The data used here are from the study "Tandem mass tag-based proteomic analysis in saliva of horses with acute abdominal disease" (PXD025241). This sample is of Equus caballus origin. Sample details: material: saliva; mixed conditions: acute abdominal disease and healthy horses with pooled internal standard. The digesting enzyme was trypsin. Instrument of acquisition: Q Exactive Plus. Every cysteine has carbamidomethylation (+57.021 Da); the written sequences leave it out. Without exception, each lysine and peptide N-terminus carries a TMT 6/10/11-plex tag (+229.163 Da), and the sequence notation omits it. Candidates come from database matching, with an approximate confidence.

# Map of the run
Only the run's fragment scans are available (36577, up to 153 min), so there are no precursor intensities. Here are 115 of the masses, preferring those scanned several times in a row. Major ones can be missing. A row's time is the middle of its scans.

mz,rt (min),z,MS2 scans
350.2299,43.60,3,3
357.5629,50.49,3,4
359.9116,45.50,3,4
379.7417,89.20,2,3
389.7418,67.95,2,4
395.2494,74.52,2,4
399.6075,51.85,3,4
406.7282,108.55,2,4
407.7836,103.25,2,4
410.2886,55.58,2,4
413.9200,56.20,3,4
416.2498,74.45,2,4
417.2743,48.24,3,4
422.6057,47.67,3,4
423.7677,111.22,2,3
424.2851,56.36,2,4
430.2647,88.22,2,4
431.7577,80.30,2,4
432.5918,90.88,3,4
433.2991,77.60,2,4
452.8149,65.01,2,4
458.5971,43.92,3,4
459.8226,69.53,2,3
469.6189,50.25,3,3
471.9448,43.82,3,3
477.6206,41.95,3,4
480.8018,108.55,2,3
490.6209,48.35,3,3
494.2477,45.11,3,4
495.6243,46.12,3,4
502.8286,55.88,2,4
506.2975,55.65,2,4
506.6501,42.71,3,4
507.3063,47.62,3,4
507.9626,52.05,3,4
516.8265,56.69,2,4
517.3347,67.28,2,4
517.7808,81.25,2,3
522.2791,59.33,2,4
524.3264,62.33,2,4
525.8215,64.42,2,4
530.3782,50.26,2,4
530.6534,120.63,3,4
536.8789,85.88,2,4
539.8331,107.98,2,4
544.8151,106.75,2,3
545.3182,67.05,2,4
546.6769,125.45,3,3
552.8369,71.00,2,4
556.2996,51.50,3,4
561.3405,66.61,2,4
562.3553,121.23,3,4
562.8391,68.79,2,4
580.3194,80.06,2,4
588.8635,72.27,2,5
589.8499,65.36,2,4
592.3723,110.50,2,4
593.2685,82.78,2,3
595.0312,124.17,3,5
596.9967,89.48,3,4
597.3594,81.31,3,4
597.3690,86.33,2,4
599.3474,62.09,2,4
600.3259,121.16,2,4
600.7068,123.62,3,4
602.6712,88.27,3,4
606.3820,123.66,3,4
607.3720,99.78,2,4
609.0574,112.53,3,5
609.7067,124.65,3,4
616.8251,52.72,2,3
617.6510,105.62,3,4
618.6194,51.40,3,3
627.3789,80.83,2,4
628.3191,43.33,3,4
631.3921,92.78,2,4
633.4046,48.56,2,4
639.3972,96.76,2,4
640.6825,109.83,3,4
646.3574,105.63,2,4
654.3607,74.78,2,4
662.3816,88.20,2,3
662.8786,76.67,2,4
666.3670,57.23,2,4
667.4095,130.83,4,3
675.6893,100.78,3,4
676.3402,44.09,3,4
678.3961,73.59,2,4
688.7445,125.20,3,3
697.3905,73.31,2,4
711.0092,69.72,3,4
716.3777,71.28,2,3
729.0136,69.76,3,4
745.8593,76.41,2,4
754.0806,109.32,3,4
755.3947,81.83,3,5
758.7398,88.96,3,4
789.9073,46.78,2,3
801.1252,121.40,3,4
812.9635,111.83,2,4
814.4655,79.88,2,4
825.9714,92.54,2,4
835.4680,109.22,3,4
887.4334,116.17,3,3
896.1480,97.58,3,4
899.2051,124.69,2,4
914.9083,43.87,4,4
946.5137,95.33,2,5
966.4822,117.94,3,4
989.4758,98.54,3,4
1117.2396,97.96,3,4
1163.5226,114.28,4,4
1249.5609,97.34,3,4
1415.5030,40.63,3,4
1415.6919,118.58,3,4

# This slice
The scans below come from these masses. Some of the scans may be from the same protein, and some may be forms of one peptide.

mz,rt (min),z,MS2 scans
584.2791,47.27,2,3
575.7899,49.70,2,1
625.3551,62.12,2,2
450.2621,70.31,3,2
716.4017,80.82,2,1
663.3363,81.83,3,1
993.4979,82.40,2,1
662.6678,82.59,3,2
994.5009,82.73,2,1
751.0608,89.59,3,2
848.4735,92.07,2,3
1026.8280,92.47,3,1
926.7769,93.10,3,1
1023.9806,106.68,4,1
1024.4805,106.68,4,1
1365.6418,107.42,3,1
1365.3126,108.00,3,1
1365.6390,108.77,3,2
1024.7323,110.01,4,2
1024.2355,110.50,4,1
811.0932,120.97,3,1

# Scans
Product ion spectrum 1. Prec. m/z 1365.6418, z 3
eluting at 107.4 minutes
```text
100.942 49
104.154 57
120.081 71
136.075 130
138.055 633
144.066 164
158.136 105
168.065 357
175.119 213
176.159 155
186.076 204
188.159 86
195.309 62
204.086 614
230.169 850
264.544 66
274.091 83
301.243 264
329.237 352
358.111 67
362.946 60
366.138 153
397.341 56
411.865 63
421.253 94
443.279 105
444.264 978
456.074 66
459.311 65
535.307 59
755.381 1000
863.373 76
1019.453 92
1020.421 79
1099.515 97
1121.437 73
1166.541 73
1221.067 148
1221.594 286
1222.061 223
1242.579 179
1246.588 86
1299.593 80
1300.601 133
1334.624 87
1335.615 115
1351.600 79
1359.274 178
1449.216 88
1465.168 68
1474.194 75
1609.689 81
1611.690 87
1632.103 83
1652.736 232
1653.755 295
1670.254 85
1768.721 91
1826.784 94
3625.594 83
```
Fragment annotation:
y6: 755.381
intact tag: 230.169
b1: 329.237
a1: 301.243
y1: 175.119
y19++: 1242.579
b18++: 1221.067
imm Y: 136.075
y21++: 1335.615
b2: 443.279
y3: 421.253
b7: 1019.453
y10: 1246.588
b8: 1166.541
imm F: 120.081
b23-NH3++: 1465.168
y4: 535.307
ID: VNGECTEFSAVADKTEEDGVYSVNYDGYNVFR at M+2
Probability correct: 55%
Close rivals: VN[+0.9840]GECTEFSAVADKTEEDGVYSVNYDGYNVFR at M+1 (prob. 20%); VNGECTEFSAVADKTEEDGVYSVN[+0.9840]YDGYNVFR at M+1 (prob. 10%)

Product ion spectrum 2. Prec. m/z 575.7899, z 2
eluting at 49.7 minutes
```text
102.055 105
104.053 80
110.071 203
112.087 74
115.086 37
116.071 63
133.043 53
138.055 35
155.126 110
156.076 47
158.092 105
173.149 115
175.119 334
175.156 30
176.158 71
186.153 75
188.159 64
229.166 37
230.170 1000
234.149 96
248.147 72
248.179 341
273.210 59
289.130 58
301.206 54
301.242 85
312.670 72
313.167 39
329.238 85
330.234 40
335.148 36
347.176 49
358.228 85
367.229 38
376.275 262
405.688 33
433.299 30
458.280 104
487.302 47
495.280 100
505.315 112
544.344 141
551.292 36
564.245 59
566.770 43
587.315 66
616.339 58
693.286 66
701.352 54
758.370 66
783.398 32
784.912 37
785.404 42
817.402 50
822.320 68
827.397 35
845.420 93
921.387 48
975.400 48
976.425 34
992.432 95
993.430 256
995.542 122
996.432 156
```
Fragment annotation:
intact tag: 230.170
y1: 175.119
imm E: 102.055
y1-NH3: 158.092
b2: 458.280
b6: 845.420
b1: 329.238
a1: 301.242
imm M: 104.053
imm R-NH3: 112.087
y2-NH3: 289.130
ID: VEENGSMR
Probability correct: 98%
Close rivals: none

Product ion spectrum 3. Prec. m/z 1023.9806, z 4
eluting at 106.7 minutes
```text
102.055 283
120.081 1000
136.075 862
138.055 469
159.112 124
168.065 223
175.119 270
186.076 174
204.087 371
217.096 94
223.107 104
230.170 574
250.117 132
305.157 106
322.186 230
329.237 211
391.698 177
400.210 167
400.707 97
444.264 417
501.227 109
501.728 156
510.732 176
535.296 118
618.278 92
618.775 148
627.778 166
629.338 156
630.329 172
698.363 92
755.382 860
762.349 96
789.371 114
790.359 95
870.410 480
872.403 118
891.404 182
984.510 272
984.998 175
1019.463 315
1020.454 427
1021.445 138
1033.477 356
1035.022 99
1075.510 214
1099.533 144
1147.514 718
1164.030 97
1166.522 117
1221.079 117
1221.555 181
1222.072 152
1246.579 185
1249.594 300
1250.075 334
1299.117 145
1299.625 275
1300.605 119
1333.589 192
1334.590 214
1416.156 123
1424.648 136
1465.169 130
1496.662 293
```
Fragment annotation:
imm F: 120.081
imm Y: 136.075
y6: 755.382
y9: 1147.514
intact tag: 230.170
y7: 870.410
y8: 1033.477
b7: 1019.463
b19++: 1249.594
y12: 1496.662
imm E: 102.055
b20++ 13C: 1299.625
y1: 175.119
y2: 322.186
b1: 329.237
y10: 1246.579
b4: 629.338
b20++: 1299.117
b23-NH3++: 1465.169
b6-H2O: 872.403
y4: 535.296
b8: 1166.522
b18++: 1221.079
b5: 789.371
y2-NH3: 305.157
y5: 698.363
ID: VNGECTEFSAVADKTEEDGVYSVNYDGYNVFR
Probability correct: 99%
Close rivals: none

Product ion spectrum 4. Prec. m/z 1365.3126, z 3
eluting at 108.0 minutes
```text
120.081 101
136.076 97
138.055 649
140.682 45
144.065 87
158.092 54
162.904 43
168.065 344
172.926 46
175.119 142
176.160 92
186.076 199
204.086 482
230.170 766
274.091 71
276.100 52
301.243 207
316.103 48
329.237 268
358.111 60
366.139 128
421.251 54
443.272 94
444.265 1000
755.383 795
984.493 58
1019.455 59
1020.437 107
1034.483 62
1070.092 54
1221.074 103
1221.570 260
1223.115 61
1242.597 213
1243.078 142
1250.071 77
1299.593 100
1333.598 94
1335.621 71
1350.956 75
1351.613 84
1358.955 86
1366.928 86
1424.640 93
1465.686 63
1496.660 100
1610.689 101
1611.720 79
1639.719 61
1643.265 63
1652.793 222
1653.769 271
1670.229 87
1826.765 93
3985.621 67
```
Compared with scan 3, the neutral mass is about 1.02 Da heavier. Shared peaks include that scan's b1, y1, y6 and y12. Moved by the same mass, divided by the ion's charge: scan 3's b18++ to 1221.570.
Fragment annotation:
b2: 444.265
y6: 755.383
intact tag: 230.170
b1: 329.237
b18++: 1221.570
y14: 1652.793
y19++: 1242.597
a1: 301.243
y1: 175.119
b7: 1020.437
b13: 1610.689
imm F: 120.081
b20++: 1299.593
y12: 1496.660
imm Y: 136.076
y11: 1333.598
b11: 1424.640
b26++: 1670.229
b19++: 1250.071
y21++: 1335.621
b23-NH3++: 1465.686
b14++: 984.493
y1-NH3: 158.092
y3: 421.251
ID: VN[+0.9840]GECTEFSAVADKTEEDGVYSVNYDGYNVFR
Probability correct: 85%
Close rivals: none

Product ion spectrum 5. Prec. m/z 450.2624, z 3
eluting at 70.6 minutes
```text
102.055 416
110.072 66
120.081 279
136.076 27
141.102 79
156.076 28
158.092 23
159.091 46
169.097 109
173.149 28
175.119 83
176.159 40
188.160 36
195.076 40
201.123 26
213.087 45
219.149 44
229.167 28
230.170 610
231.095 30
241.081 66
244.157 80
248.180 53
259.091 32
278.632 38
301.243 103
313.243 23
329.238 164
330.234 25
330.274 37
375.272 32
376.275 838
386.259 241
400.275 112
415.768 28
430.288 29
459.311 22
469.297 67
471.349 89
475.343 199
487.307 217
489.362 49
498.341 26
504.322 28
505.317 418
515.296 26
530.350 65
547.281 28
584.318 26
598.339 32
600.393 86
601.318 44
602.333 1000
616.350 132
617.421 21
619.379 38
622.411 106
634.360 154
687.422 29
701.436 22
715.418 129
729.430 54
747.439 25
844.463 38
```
Fragment annotation:
b4: 602.333
y1: 376.275
intact tag: 230.170
y2: 505.317
imm E: 102.055
b3: 487.307
b1: 329.238
y3: 634.360
y3-H2O: 616.350
b5: 715.418
b2: 400.275
a1: 301.243
y2-H2O++: 244.157
b3-H2O: 469.297
int EE-H2O: 241.081
y4-H2O: 729.430
b6: 844.463
int EE: 259.091
int EE-CO: 231.095
a5: 687.422
b4-H2O: 584.318
y4: 747.439
a3: 459.311
ID: VASDLEEK
Probability correct: 99%
Close rivals: none

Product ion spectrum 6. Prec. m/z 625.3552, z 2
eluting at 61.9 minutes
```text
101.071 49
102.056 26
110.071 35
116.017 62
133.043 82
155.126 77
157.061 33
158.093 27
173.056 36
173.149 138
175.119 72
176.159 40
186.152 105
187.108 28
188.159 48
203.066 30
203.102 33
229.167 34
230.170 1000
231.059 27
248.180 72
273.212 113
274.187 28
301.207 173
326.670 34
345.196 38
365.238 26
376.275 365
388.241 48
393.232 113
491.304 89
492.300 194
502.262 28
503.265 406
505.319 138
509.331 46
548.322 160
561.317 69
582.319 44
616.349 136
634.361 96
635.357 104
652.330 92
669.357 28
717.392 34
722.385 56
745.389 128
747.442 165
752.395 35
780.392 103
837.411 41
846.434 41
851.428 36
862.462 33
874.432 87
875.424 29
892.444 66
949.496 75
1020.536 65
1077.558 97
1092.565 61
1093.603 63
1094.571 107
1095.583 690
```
Against scan 5, the neutral mass is about 99.07 Da lighter. The peaks in common include that scan's y1, y2, y3 and y4. Moved by the same mass: that scan's b2 to 301.207 (b1 here), b3 to 388.241 (b2 here), b4 to 503.265 (b3 here), b5 to 616.349 (b4 here), b6 to 745.389 (b5 here).
Fragment annotation:
intact tag: 230.170
b3: 503.265
y1: 376.275
b1: 301.207
y4: 747.442
y2: 505.319
b4: 616.349
b5: 745.389
a1: 273.212
y3: 634.361
b6: 874.432
y6: 949.496
b2: 388.241
a6: 846.434
a5: 717.392
y5: 862.462
imm E: 102.056
ID: ASDLEEK
Probability correct: 99%
Close rivals: none

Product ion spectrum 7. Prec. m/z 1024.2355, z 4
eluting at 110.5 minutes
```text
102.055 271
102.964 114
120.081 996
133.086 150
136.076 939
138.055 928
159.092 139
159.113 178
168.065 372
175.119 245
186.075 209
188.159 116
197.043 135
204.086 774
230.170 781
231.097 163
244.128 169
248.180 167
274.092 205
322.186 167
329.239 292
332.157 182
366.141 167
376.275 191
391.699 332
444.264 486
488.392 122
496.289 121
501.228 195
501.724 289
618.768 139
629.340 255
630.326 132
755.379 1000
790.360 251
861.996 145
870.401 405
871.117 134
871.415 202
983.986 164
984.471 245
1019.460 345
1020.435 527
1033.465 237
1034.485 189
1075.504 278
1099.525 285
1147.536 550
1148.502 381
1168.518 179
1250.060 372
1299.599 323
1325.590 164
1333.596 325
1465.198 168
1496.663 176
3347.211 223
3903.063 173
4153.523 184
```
Same neutral mass as scan 4, at another charge, but 2 min later. Shared peaks include that scan's b7, b14++, b19++, b20++, y1, y6, y11 and y12.
Fragment annotation:
y6: 755.379
imm F: 120.081
imm Y: 136.076
intact tag: 230.170
y9: 1147.536
b7: 1020.435
b2: 444.264
y7: 870.401
b19++: 1250.060
y11: 1333.596
b20++: 1299.599
b1: 329.239
b16++: 1099.525
imm E: 102.055
b5: 790.360
y1: 175.119
b14++: 984.471
y8: 1033.465
y12: 1496.663
b23-H2O++: 1465.198
y2: 322.186
b10: 1325.590
int TE: 231.097
b4: 630.326
ID: VN[+0.9840]GECTEFSAVADKTEEDGVYSVNYDGYNVFR
Probability correct: 99%
Close rivals: none

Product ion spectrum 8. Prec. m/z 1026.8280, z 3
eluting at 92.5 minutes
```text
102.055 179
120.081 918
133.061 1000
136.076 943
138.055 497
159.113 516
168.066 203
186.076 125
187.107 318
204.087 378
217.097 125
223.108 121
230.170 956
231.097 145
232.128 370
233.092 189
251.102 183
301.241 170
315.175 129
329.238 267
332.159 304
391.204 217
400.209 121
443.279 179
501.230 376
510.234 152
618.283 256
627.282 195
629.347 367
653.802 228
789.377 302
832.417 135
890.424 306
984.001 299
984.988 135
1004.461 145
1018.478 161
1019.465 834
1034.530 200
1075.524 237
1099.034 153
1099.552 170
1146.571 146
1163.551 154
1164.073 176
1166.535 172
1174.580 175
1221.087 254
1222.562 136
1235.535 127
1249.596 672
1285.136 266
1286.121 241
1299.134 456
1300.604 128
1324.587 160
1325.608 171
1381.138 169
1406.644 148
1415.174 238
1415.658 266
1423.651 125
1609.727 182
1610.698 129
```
Compared with scan 3, this peptide measures about 1014.43 Da lighter. Shared peaks include scan 3's b1, b4, b5, b7, b8, b18++, b19++ and b20++.
Fragment annotation:
y1: 133.061
intact tag: 230.170
imm Y: 136.076
imm F: 120.081
b7: 1019.465
b19++: 1249.596
int SV-CO: 159.113
b20++: 1299.134
y2: 232.128
b4: 629.347
int SV: 187.107
b6: 890.424
b5: 789.377
b14++: 984.001
b1: 329.238
b22-NH3++: 1415.658
b18++: 1221.087
b22-H2O++: 1415.174
b15++: 1034.530
int YS-H2O: 233.092
int YS: 251.102
b13: 1609.727
b2: 443.279
imm E: 102.055
b8: 1166.535
a1: 301.241
b10: 1324.587
b17++: 1163.551
b16++: 1099.034
b11-NH3: 1406.644
int TE: 231.097
b9-H2O: 1235.535
b11: 1423.651
int YS-CO: 223.108
ID: VNGECTEFSAVADKTEEDGVYSVN
Probability correct: 99%
Close rivals: none

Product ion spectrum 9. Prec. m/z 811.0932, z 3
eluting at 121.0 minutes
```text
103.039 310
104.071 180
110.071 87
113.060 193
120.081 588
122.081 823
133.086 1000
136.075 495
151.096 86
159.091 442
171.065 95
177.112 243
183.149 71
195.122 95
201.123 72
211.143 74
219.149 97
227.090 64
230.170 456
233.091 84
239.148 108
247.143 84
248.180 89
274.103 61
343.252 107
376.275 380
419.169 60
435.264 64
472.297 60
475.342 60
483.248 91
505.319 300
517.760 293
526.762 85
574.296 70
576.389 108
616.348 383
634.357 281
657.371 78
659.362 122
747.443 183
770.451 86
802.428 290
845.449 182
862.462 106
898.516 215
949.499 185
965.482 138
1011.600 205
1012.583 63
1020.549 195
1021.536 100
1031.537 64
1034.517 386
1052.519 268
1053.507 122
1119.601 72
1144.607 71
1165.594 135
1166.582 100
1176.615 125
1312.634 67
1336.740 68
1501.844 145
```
Compared with scan 5, this peptide measures about 1082.49 Da heavier. Recurring here: scan 5's y1, y2, y3 and y4.
Fragment annotation:
imm F: 120.081
imm Y: 136.075
intact tag: 230.170
imm W: 159.091
b7-H2O: 1034.517
b4: 616.348
y1: 376.275
y2: 505.319
b5: 802.428
y3: 634.357
b7: 1052.519
y7: 1020.549
y6: 949.499
y4: 747.443
y5-NH3: 845.449
b6: 965.482
b8: 1165.594
b1: 343.252
y5: 862.462
int FV-CO: 219.149
int FV: 247.143
int SI: 201.123
y8: 1119.601
int SGE: 274.103
ID: ISGEWYSIFVASDLEEK
Probability correct: 90%
Close rivals: none

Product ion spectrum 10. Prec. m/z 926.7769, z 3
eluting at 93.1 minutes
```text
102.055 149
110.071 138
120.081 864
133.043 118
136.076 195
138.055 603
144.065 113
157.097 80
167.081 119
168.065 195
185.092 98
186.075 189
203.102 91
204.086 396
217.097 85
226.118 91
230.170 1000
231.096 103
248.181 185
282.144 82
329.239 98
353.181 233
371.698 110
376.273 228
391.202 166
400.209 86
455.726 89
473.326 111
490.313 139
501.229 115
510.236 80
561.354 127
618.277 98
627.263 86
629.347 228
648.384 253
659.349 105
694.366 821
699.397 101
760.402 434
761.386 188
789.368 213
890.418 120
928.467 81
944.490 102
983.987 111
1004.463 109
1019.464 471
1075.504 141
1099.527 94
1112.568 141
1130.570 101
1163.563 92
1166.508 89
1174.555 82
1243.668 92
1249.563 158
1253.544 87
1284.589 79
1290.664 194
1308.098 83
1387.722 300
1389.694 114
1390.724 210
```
Relative to scan 8, this peptide measures about 300.15 Da lighter. Recurring here: scan 8's b1, b4, b5, b6, b7, b14++ and b17++.
Fragment annotation:
intact tag: 230.170
imm F: 120.081
b7: 1019.464
b4: 629.347
b5: 789.368
imm Y: 136.076
imm E: 102.055
y17++: 1075.504
b6: 890.418
imm C(cam): 133.043
b14++: 983.987
b1: 329.239
b17++: 1163.563
b9: 1253.544
ID: VNGECTEFSAVADKTEEDGVY
Probability correct: 80%
Close rivals: none

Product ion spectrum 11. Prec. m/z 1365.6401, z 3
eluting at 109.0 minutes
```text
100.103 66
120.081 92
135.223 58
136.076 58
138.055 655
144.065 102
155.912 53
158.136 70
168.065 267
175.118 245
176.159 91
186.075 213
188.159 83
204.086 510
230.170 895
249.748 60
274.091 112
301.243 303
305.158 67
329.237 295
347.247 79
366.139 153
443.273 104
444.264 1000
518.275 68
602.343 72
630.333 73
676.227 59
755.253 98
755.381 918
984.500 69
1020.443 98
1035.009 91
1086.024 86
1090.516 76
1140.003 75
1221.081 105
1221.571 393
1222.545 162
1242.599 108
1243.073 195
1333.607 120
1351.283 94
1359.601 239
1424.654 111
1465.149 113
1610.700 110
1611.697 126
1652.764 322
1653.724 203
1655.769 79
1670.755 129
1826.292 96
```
Fragment annotation:
b2: 444.264
y6: 755.381
intact tag: 230.170
b18++: 1221.571
y14: 1652.764
a1: 301.243
b1: 329.237
y1: 175.118
b13 13C: 1611.697
y11: 1333.607
b11: 1424.654
b13: 1610.700
y19++: 1242.599
b7: 1020.443
imm F: 120.081
b15++: 1035.009
b16-H2O++: 1090.516
b4: 630.333
b14++: 984.500
y4-NH3: 518.275
y2-NH3: 305.158
imm Y: 136.076
ID: VN[+0.9840]GECTEFSAVADKTEEDGVYSVNYDGYNVFR at M+1
Probability correct: 90%
Close rivals: none

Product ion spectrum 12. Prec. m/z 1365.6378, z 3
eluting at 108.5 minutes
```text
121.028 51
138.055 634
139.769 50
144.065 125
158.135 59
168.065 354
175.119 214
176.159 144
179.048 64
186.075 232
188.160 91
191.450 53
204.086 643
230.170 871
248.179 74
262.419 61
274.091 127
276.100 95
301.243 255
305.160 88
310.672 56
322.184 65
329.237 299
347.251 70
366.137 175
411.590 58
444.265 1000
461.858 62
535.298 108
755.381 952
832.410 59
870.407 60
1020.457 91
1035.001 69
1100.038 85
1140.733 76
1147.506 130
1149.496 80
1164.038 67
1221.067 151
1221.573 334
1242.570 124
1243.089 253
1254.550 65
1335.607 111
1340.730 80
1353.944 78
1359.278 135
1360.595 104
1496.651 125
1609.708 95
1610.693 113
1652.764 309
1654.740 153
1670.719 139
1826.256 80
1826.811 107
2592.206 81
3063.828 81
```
Fragment annotation:
b2: 444.265
y6: 755.381
intact tag: 230.170
b18++: 1221.573
y14: 1652.764
b1: 329.237
a1: 301.243
y1: 175.119
precursor-H2O+++: 1359.278
y9: 1147.506
y12: 1496.651
b13: 1610.693
y21++: 1335.607
y4: 535.298
b7: 1020.457
y2-NH3: 305.160
b8-H2O: 1149.496
b15++: 1035.001
b17++: 1164.038
y2: 322.184
b9: 1254.550
y7: 870.407
ID: VN[+0.9840]GECTEFSAVADKTEEDGVYSVNYDGYNVFR at M+1
Probability correct: 90%
Close rivals: none

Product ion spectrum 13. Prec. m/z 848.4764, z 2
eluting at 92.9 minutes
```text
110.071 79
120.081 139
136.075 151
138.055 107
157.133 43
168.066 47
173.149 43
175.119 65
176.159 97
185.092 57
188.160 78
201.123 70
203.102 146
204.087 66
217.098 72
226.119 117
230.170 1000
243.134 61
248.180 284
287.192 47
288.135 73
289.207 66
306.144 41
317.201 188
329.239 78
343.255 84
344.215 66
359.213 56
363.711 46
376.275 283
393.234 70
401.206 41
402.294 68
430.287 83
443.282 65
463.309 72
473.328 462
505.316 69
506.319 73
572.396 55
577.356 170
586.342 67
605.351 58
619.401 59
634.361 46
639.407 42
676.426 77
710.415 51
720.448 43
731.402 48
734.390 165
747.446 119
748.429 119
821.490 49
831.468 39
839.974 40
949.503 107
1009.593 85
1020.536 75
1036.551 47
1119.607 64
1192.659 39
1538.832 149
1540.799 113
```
Against scan 5, the neutral mass is about 347.17 Da heavier. Shared peaks include scan 5's y1, y2 and y3. Shifted by that mass: scan 5's b1 to 676.426 (b4 here), b2 to 747.446 (b5 here), b4 to 949.503 (b7 here).
Fragment annotation:
intact tag: 230.170
y1: 376.275
b1: 317.201
b3: 577.356
imm F: 120.081
b5: 747.446
b7: 949.503
b2: 430.287
b4: 676.426
y7: 1020.536
y2: 505.316
a2: 402.294
a1: 289.207
y8: 1119.607
y3: 634.361
precursor-NH3++: 839.974
ID: SIFVASDLEEK
Probability correct: 90%
Close rivals: none

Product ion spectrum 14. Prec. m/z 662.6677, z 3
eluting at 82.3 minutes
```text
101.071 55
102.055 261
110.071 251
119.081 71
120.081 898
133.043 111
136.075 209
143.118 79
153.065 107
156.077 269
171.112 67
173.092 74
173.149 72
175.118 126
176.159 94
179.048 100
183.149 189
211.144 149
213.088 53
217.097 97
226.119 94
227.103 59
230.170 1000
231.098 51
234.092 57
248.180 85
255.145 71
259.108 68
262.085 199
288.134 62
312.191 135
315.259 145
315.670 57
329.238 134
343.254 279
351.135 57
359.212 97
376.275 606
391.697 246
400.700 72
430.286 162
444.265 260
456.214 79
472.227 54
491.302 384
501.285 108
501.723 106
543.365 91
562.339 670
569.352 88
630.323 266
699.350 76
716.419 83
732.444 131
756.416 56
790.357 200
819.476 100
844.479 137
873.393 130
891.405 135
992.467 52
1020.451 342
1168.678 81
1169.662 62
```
Compared with scan 7, the neutral mass is about 2107.93 Da lighter. Shared peaks include scan 7's b1, b2, b4, b5 and b7.
Fragment annotation:
intact tag: 230.170
imm F: 120.081
y3: 562.339
y1: 376.275
y2: 491.302
b7: 1020.451
b4: 630.323
imm E: 102.055
b2: 444.265
b5: 790.357
int CT: 262.085
b6: 891.405
b1: 329.238
y5: 732.444
b6-H2O: 873.393
imm C(cam): 133.043
b3: 501.285
y6: 819.476
int AV-CO: 143.118
int AV: 171.112
int CT-CO: 234.092
int TE-H2O: 213.088
int TE: 231.098
ID: VN[+0.9840]GECTEFSAVADK
Probability correct: 99%
Close rivals: none

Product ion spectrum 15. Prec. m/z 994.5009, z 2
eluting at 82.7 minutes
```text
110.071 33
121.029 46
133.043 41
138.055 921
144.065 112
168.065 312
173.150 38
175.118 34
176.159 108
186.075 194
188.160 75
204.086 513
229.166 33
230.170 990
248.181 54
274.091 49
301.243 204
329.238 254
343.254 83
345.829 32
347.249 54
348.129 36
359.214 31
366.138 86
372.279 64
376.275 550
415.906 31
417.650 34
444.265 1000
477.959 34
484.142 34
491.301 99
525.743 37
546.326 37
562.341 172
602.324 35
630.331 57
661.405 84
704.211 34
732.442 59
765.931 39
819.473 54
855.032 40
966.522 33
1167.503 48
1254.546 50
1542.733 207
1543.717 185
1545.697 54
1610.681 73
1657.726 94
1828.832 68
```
Fragment annotation:
b2: 444.265
intact tag: 230.170
y1: 376.275
b1: 329.238
y12: 1542.733
a1: 301.243
y3: 562.341
y2: 491.301
y4: 661.405
y5: 732.442
b4: 630.331
y6: 819.473
b9: 1254.546
b8: 1167.503
imm C(cam): 133.043
ID: VN[+0.9840]GECTEFSAVADK at M+2
Probability correct: 90%
Close rivals: none

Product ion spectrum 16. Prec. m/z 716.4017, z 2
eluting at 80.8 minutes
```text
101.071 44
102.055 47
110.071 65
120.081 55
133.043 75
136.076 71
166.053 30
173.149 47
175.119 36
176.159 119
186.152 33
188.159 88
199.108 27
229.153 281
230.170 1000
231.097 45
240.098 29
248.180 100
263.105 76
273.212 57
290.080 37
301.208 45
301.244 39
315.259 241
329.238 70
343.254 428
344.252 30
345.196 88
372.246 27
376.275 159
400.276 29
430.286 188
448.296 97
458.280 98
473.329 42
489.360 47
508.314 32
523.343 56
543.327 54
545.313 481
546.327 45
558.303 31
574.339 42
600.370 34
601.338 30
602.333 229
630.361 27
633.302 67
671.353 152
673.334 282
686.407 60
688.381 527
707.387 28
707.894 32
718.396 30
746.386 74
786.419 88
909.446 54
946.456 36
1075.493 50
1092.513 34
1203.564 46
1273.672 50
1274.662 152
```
Fragment annotation:
intact tag: 230.170
y1: 376.275
b1: 345.196
b5: 746.386
imm Y: 136.076
b4: 633.302
y3: 686.407
y2: 523.343
imm F: 120.081
b6: 909.446
precursor-H2O++ 13C: 707.894
a5: 718.396
precursor-H2O++: 707.387
ID: DNSSLYFK
Probability correct: 60%
Close rivals: none

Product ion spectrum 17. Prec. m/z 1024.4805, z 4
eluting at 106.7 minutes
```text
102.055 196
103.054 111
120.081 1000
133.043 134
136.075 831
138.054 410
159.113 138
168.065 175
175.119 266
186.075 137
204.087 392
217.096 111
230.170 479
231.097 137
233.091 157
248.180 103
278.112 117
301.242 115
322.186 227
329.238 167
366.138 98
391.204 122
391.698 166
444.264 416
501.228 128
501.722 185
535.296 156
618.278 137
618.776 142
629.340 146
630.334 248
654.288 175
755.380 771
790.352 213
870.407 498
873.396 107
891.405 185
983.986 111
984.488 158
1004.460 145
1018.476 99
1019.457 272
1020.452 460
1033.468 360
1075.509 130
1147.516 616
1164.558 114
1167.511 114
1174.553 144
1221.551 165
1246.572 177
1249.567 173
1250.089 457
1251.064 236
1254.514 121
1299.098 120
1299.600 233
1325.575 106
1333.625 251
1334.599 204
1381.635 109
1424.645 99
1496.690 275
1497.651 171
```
Fragment annotation:
imm F: 120.081
imm Y: 136.075
y6: 755.380
y9: 1147.516
y7: 870.407
intact tag: 230.170
b7: 1020.452
b19++: 1250.089
b2: 444.264
y8: 1033.468
y12: 1496.690
y1: 175.119
y11: 1333.625
b4: 630.334
b20++: 1299.600
y2: 322.186
b5: 790.352
imm E: 102.055
b6: 891.405
y10: 1246.572
b1: 329.238
b18++: 1221.551
b14++: 984.488
y4: 535.296
int TE: 231.097
imm C(cam): 133.043
int NY: 278.112
a1: 301.242
b8: 1167.511
b6-H2O: 873.396
b10: 1325.575
b11: 1424.645
ID: VN[+0.9840]GECTEFSAVADKTEEDGVYSVNYDGYNVFR at M+1
Probability correct: 90%
Close rivals: none

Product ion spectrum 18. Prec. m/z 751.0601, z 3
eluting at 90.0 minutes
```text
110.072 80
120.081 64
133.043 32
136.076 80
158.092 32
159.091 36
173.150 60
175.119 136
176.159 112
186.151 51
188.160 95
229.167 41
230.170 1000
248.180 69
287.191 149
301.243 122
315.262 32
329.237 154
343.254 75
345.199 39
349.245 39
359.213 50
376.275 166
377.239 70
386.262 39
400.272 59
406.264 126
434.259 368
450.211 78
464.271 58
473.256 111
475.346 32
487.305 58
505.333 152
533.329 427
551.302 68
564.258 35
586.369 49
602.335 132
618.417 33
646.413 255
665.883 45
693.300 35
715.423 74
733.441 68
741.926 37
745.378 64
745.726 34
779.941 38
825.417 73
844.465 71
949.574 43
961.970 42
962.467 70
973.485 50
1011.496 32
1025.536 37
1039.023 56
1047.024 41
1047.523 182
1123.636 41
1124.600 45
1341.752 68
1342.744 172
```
Relative to scan 5, the neutral mass is about 902.39 Da heavier. The peaks in common include scan 5's b1, b2, b3, b4, b5 and b6.
Fragment annotation:
intact tag: 230.170
b1: 329.237
y1: 175.119
b4: 602.335
a1: 301.243
y4: 450.211
b5: 715.423
y12++: 825.417
b6: 844.465
y15++ 13C: 962.467
precursor-NH3+++: 745.378
b2: 400.272
b3: 487.305
b15++: 1039.023
b7: 973.485
b8++: 665.883
y15++: 961.970
b10++: 779.941
y5: 564.258
y6: 693.300
y1-NH3: 158.092
ID: VASDLEEKVEENGSMR
Probability correct: 99%
Close rivals: none

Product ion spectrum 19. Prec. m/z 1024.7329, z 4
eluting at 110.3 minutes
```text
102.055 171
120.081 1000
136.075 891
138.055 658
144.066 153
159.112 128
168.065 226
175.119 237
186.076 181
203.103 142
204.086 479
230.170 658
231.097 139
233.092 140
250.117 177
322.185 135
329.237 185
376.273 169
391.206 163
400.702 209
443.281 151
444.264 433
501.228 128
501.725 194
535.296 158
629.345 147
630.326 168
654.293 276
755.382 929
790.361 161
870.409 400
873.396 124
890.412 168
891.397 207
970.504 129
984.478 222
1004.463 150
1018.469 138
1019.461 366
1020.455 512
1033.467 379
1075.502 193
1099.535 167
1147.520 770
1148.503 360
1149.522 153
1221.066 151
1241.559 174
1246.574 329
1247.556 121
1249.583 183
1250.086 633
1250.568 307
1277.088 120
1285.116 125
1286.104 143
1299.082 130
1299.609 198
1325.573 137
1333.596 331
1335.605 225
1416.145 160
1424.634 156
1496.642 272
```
Fragment annotation:
imm F: 120.081
y6: 755.382
imm Y: 136.075
y9: 1147.520
intact tag: 230.170
b19++: 1250.086
b7: 1020.455
b2: 444.264
y7: 870.409
y8: 1033.467
y11: 1333.596
y10: 1246.574
y12: 1496.642
y1: 175.119
y21++: 1335.605
b14++: 984.478
b6: 891.397
b20++: 1299.609
b1: 329.237
b19-NH3++: 1241.559
imm E: 102.055
b4: 630.326
b16++: 1099.535
b5: 790.361
b22-NH3++: 1416.145
y4: 535.296
b11: 1424.634
b8-H2O: 1149.522
int TE-CO: 203.103
int TE: 231.097
b10: 1325.573
y2: 322.185
b6-H2O: 873.396
ID: VN[+0.9840]GECTEFSAVADKTEEDGVYSVNYDGYNVFR at M+2
Probability correct: 90%
Close rivals: none

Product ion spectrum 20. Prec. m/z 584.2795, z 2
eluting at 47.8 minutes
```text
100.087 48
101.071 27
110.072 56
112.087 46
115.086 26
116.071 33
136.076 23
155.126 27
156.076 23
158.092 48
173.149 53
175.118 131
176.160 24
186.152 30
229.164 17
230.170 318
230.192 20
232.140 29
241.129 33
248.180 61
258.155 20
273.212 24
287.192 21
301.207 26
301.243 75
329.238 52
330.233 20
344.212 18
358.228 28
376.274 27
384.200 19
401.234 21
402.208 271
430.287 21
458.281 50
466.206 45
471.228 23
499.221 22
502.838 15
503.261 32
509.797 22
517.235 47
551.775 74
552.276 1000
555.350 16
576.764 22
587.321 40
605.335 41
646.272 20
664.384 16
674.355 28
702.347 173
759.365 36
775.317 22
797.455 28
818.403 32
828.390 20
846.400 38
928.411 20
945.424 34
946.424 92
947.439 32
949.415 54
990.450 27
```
Fragment annotation:
precursor-CH4SO++: 552.276
intact tag: 230.170
y4-CH4SO: 402.208
b4: 702.347
y1: 175.118
a1: 301.243
b1: 329.238
b2: 458.281
y1-NH3: 158.092
y5-CH4SO: 517.235
imm R-NH3: 112.087
y4: 466.206
b3: 587.321
b6: 846.400
b5: 759.365
a6: 818.403
a4: 674.355
y7-CH4SO: 775.317
a2: 430.287
b6-H2O: 828.390
y2-CH4SO: 258.155
y6-CH4SO: 646.272
ID: VEEDGSM[+15.9949]R
Probability correct: 80%
Close rivals: VEEN[+0.9840]GSM[+15.9949]R (prob. 10%)

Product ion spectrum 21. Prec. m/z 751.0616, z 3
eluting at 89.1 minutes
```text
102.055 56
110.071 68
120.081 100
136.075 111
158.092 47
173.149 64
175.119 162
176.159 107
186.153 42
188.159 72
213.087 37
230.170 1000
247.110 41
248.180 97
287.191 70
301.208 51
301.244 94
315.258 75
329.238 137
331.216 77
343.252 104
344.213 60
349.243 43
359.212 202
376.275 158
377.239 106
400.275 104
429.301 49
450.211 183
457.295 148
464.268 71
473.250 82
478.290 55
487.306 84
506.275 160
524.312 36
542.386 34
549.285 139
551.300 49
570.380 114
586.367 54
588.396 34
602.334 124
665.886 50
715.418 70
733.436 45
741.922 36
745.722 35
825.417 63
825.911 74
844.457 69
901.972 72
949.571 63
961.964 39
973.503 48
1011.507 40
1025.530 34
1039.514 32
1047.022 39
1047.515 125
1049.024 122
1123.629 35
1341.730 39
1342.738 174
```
The same precursor as scan 18. The peaks in common include that scan's b5, b6, b7, b8++, y1, y4, y12++ and y15++.
Fragment annotation:
intact tag: 230.170
y4: 450.211
y1: 175.119
b1: 329.238
b4: 602.334
b2: 400.275
a1: 301.244
b3: 487.306
b5: 715.418
b6: 844.457
y12++: 825.417
imm E: 102.055
b8++: 665.886
b7: 973.503
y1-NH3: 158.092
y15++: 961.964
ID: VASDLEEKVEENGSMR
Probability correct: 99%
Close rivals: none

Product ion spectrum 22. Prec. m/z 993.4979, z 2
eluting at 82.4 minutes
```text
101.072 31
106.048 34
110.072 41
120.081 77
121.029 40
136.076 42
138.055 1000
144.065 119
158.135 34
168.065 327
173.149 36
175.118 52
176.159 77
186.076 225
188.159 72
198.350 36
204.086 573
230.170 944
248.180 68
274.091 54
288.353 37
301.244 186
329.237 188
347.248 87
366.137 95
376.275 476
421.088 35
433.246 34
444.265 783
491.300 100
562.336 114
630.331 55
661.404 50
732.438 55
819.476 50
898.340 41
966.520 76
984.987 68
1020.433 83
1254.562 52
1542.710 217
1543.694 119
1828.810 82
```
The same neutral mass as scan 14, in a different charge state and at about the same time. The peaks in common include scan 14's b2, b4, b7, y1, y2, y3, y5 and y6.
Fragment annotation:
intact tag: 230.170
b2: 444.265
y1: 376.275
y12: 1542.710
b1: 329.237
a1: 301.244
y3: 562.336
y2: 491.300
b7: 1020.433
imm F: 120.081
precursor-NH3++: 984.987
b4: 630.331
y5: 732.438
b9: 1254.562
y6: 819.476
y4: 661.404
ID: VN[+0.9840]GECTEFSAVADK
Probability correct: 99%
Close rivals: none

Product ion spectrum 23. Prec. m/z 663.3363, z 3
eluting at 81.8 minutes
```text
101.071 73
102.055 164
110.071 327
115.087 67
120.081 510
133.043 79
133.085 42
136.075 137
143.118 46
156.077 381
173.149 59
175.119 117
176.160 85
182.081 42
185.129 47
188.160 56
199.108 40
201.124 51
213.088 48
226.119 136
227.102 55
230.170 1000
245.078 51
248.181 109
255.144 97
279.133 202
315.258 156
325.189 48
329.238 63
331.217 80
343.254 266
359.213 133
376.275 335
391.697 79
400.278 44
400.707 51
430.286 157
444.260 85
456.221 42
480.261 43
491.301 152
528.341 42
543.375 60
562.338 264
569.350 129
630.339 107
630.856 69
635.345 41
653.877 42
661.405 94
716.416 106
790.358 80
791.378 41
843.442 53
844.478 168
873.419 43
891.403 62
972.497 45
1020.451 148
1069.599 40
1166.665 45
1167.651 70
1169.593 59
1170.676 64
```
Fragment annotation:
intact tag: 230.170
imm F: 120.081
y1: 376.275
y3: 562.338
imm E: 102.055
y2: 491.301
b7: 1020.451
y4: 661.405
b2: 444.260
b5: 790.358
imm C(cam): 133.043
b1: 329.238
b6: 891.403
ID: VN[+0.9840]GECTEFSAVADK at M+2
Probability correct: 50%
Close rivals: none

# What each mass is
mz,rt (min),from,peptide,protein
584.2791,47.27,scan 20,VEEDGSM[+15.9949]R (uncertain),"a variant or close relative of Major allergen Equ c 1 (Q95182), if the peptide is right"
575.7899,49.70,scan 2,VEENGSMR,Lipocalin/cytosolic fatty-acid binding domain-containing protein (A0A3Q2I444)
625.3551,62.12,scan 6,ASDLEEK,Lipocalin/cytosolic fatty-acid binding domain-containing protein (A0A3Q2I444)
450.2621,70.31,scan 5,VASDLEEK,Lipocalin/cytosolic fatty-acid binding domain-containing protein (A0A3Q2I444)
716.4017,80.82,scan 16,DNSSLYFK (uncertain),"Lipocalin/cytosolic fatty-acid binding domain-containing protein (A0A3Q2I444), if the peptide is right"
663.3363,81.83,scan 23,VN[+0.9840]GECTEFSAVADK at M+2 (only a guess),"Lipocalin/cytosolic fatty-acid binding domain-containing protein (A0A3Q2I444), if the peptide is right"
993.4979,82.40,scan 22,VN[+0.9840]GECTEFSAVADK,Lipocalin/cytosolic fatty-acid binding domain-containing protein (A0A3Q2I444)
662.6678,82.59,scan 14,VN[+0.9840]GECTEFSAVADK,Lipocalin/cytosolic fatty-acid binding domain-containing protein (A0A3Q2I444)
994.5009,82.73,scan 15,VN[+0.9840]GECTEFSAVADK at M+2,Lipocalin/cytosolic fatty-acid binding domain-containing protein (A0A3Q2I444)
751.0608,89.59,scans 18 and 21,VASDLEEKVEENGSMR,Lipocalin/cytosolic fatty-acid binding domain-containing protein (A0A3Q2I444)
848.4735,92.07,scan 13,SIFVASDLEEK,Lipocalin/cytosolic fatty-acid binding domain-containing protein (A0A3Q2I444)
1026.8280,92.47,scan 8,VNGECTEFSAVADKTEEDGVYSVN,Lipocalin/cytosolic fatty-acid binding domain-containing protein (A0A3Q2I444)
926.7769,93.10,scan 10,VNGECTEFSAVADKTEEDGVY (uncertain),"Lipocalin/cytosolic fatty-acid binding domain-containing protein (A0A3Q2I444), if the peptide is right"
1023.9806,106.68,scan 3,VNGECTEFSAVADKTEEDGVYSVNYDGYNVFR,Lipocalin/cytosolic fatty-acid binding domain-containing protein (A0A3Q2I444)
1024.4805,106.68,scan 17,VN[+0.9840]GECTEFSAVADKTEEDGVYSVNYDGYNVFR at M+1,Lipocalin/cytosolic fatty-acid binding domain-containing protein (A0A3Q2I444)
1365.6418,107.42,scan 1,VNGECTEFSAVADKTEEDGVYSVNYDGYNVFR at M+2 (uncertain),Lipocalin/cytosolic fatty-acid binding domain-containing protein (A0A3Q2I444)
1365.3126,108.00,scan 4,VN[+0.9840]GECTEFSAVADKTEEDGVYSVNYDGYNVFR,Lipocalin/cytosolic fatty-acid binding domain-containing protein (A0A3Q2I444)
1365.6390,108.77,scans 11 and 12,VN[+0.9840]GECTEFSAVADKTEEDGVYSVNYDGYNVFR at M+1,Lipocalin/cytosolic fatty-acid binding domain-containing protein (A0A3Q2I444)
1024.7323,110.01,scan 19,VN[+0.9840]GECTEFSAVADKTEEDGVYSVNYDGYNVFR at M+2,Lipocalin/cytosolic fatty-acid binding domain-containing protein (A0A3Q2I444)
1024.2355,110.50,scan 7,VN[+0.9840]GECTEFSAVADKTEEDGVYSVNYDGYNVFR,Lipocalin/cytosolic fatty-acid binding domain-containing protein (A0A3Q2I444)
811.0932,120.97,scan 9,ISGEWYSIFVASDLEEK,Lipocalin/cytosolic fatty-acid binding domain-containing protein (A0A3Q2I444)

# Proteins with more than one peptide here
- Scans 1, 2, 3, 4, 5, 6, 7, 8, 9, 11, 12, 13, 14, 15, 17, 18, 19, 21 and 22: 9 peptides of Lipocalin/cytosolic fatty-acid binding domain-containing protein (A0A3Q2I444). These scans cover residues 40-64 and 86-117 of its 194 residues. Scans 10, 16 and 23 may belong here too.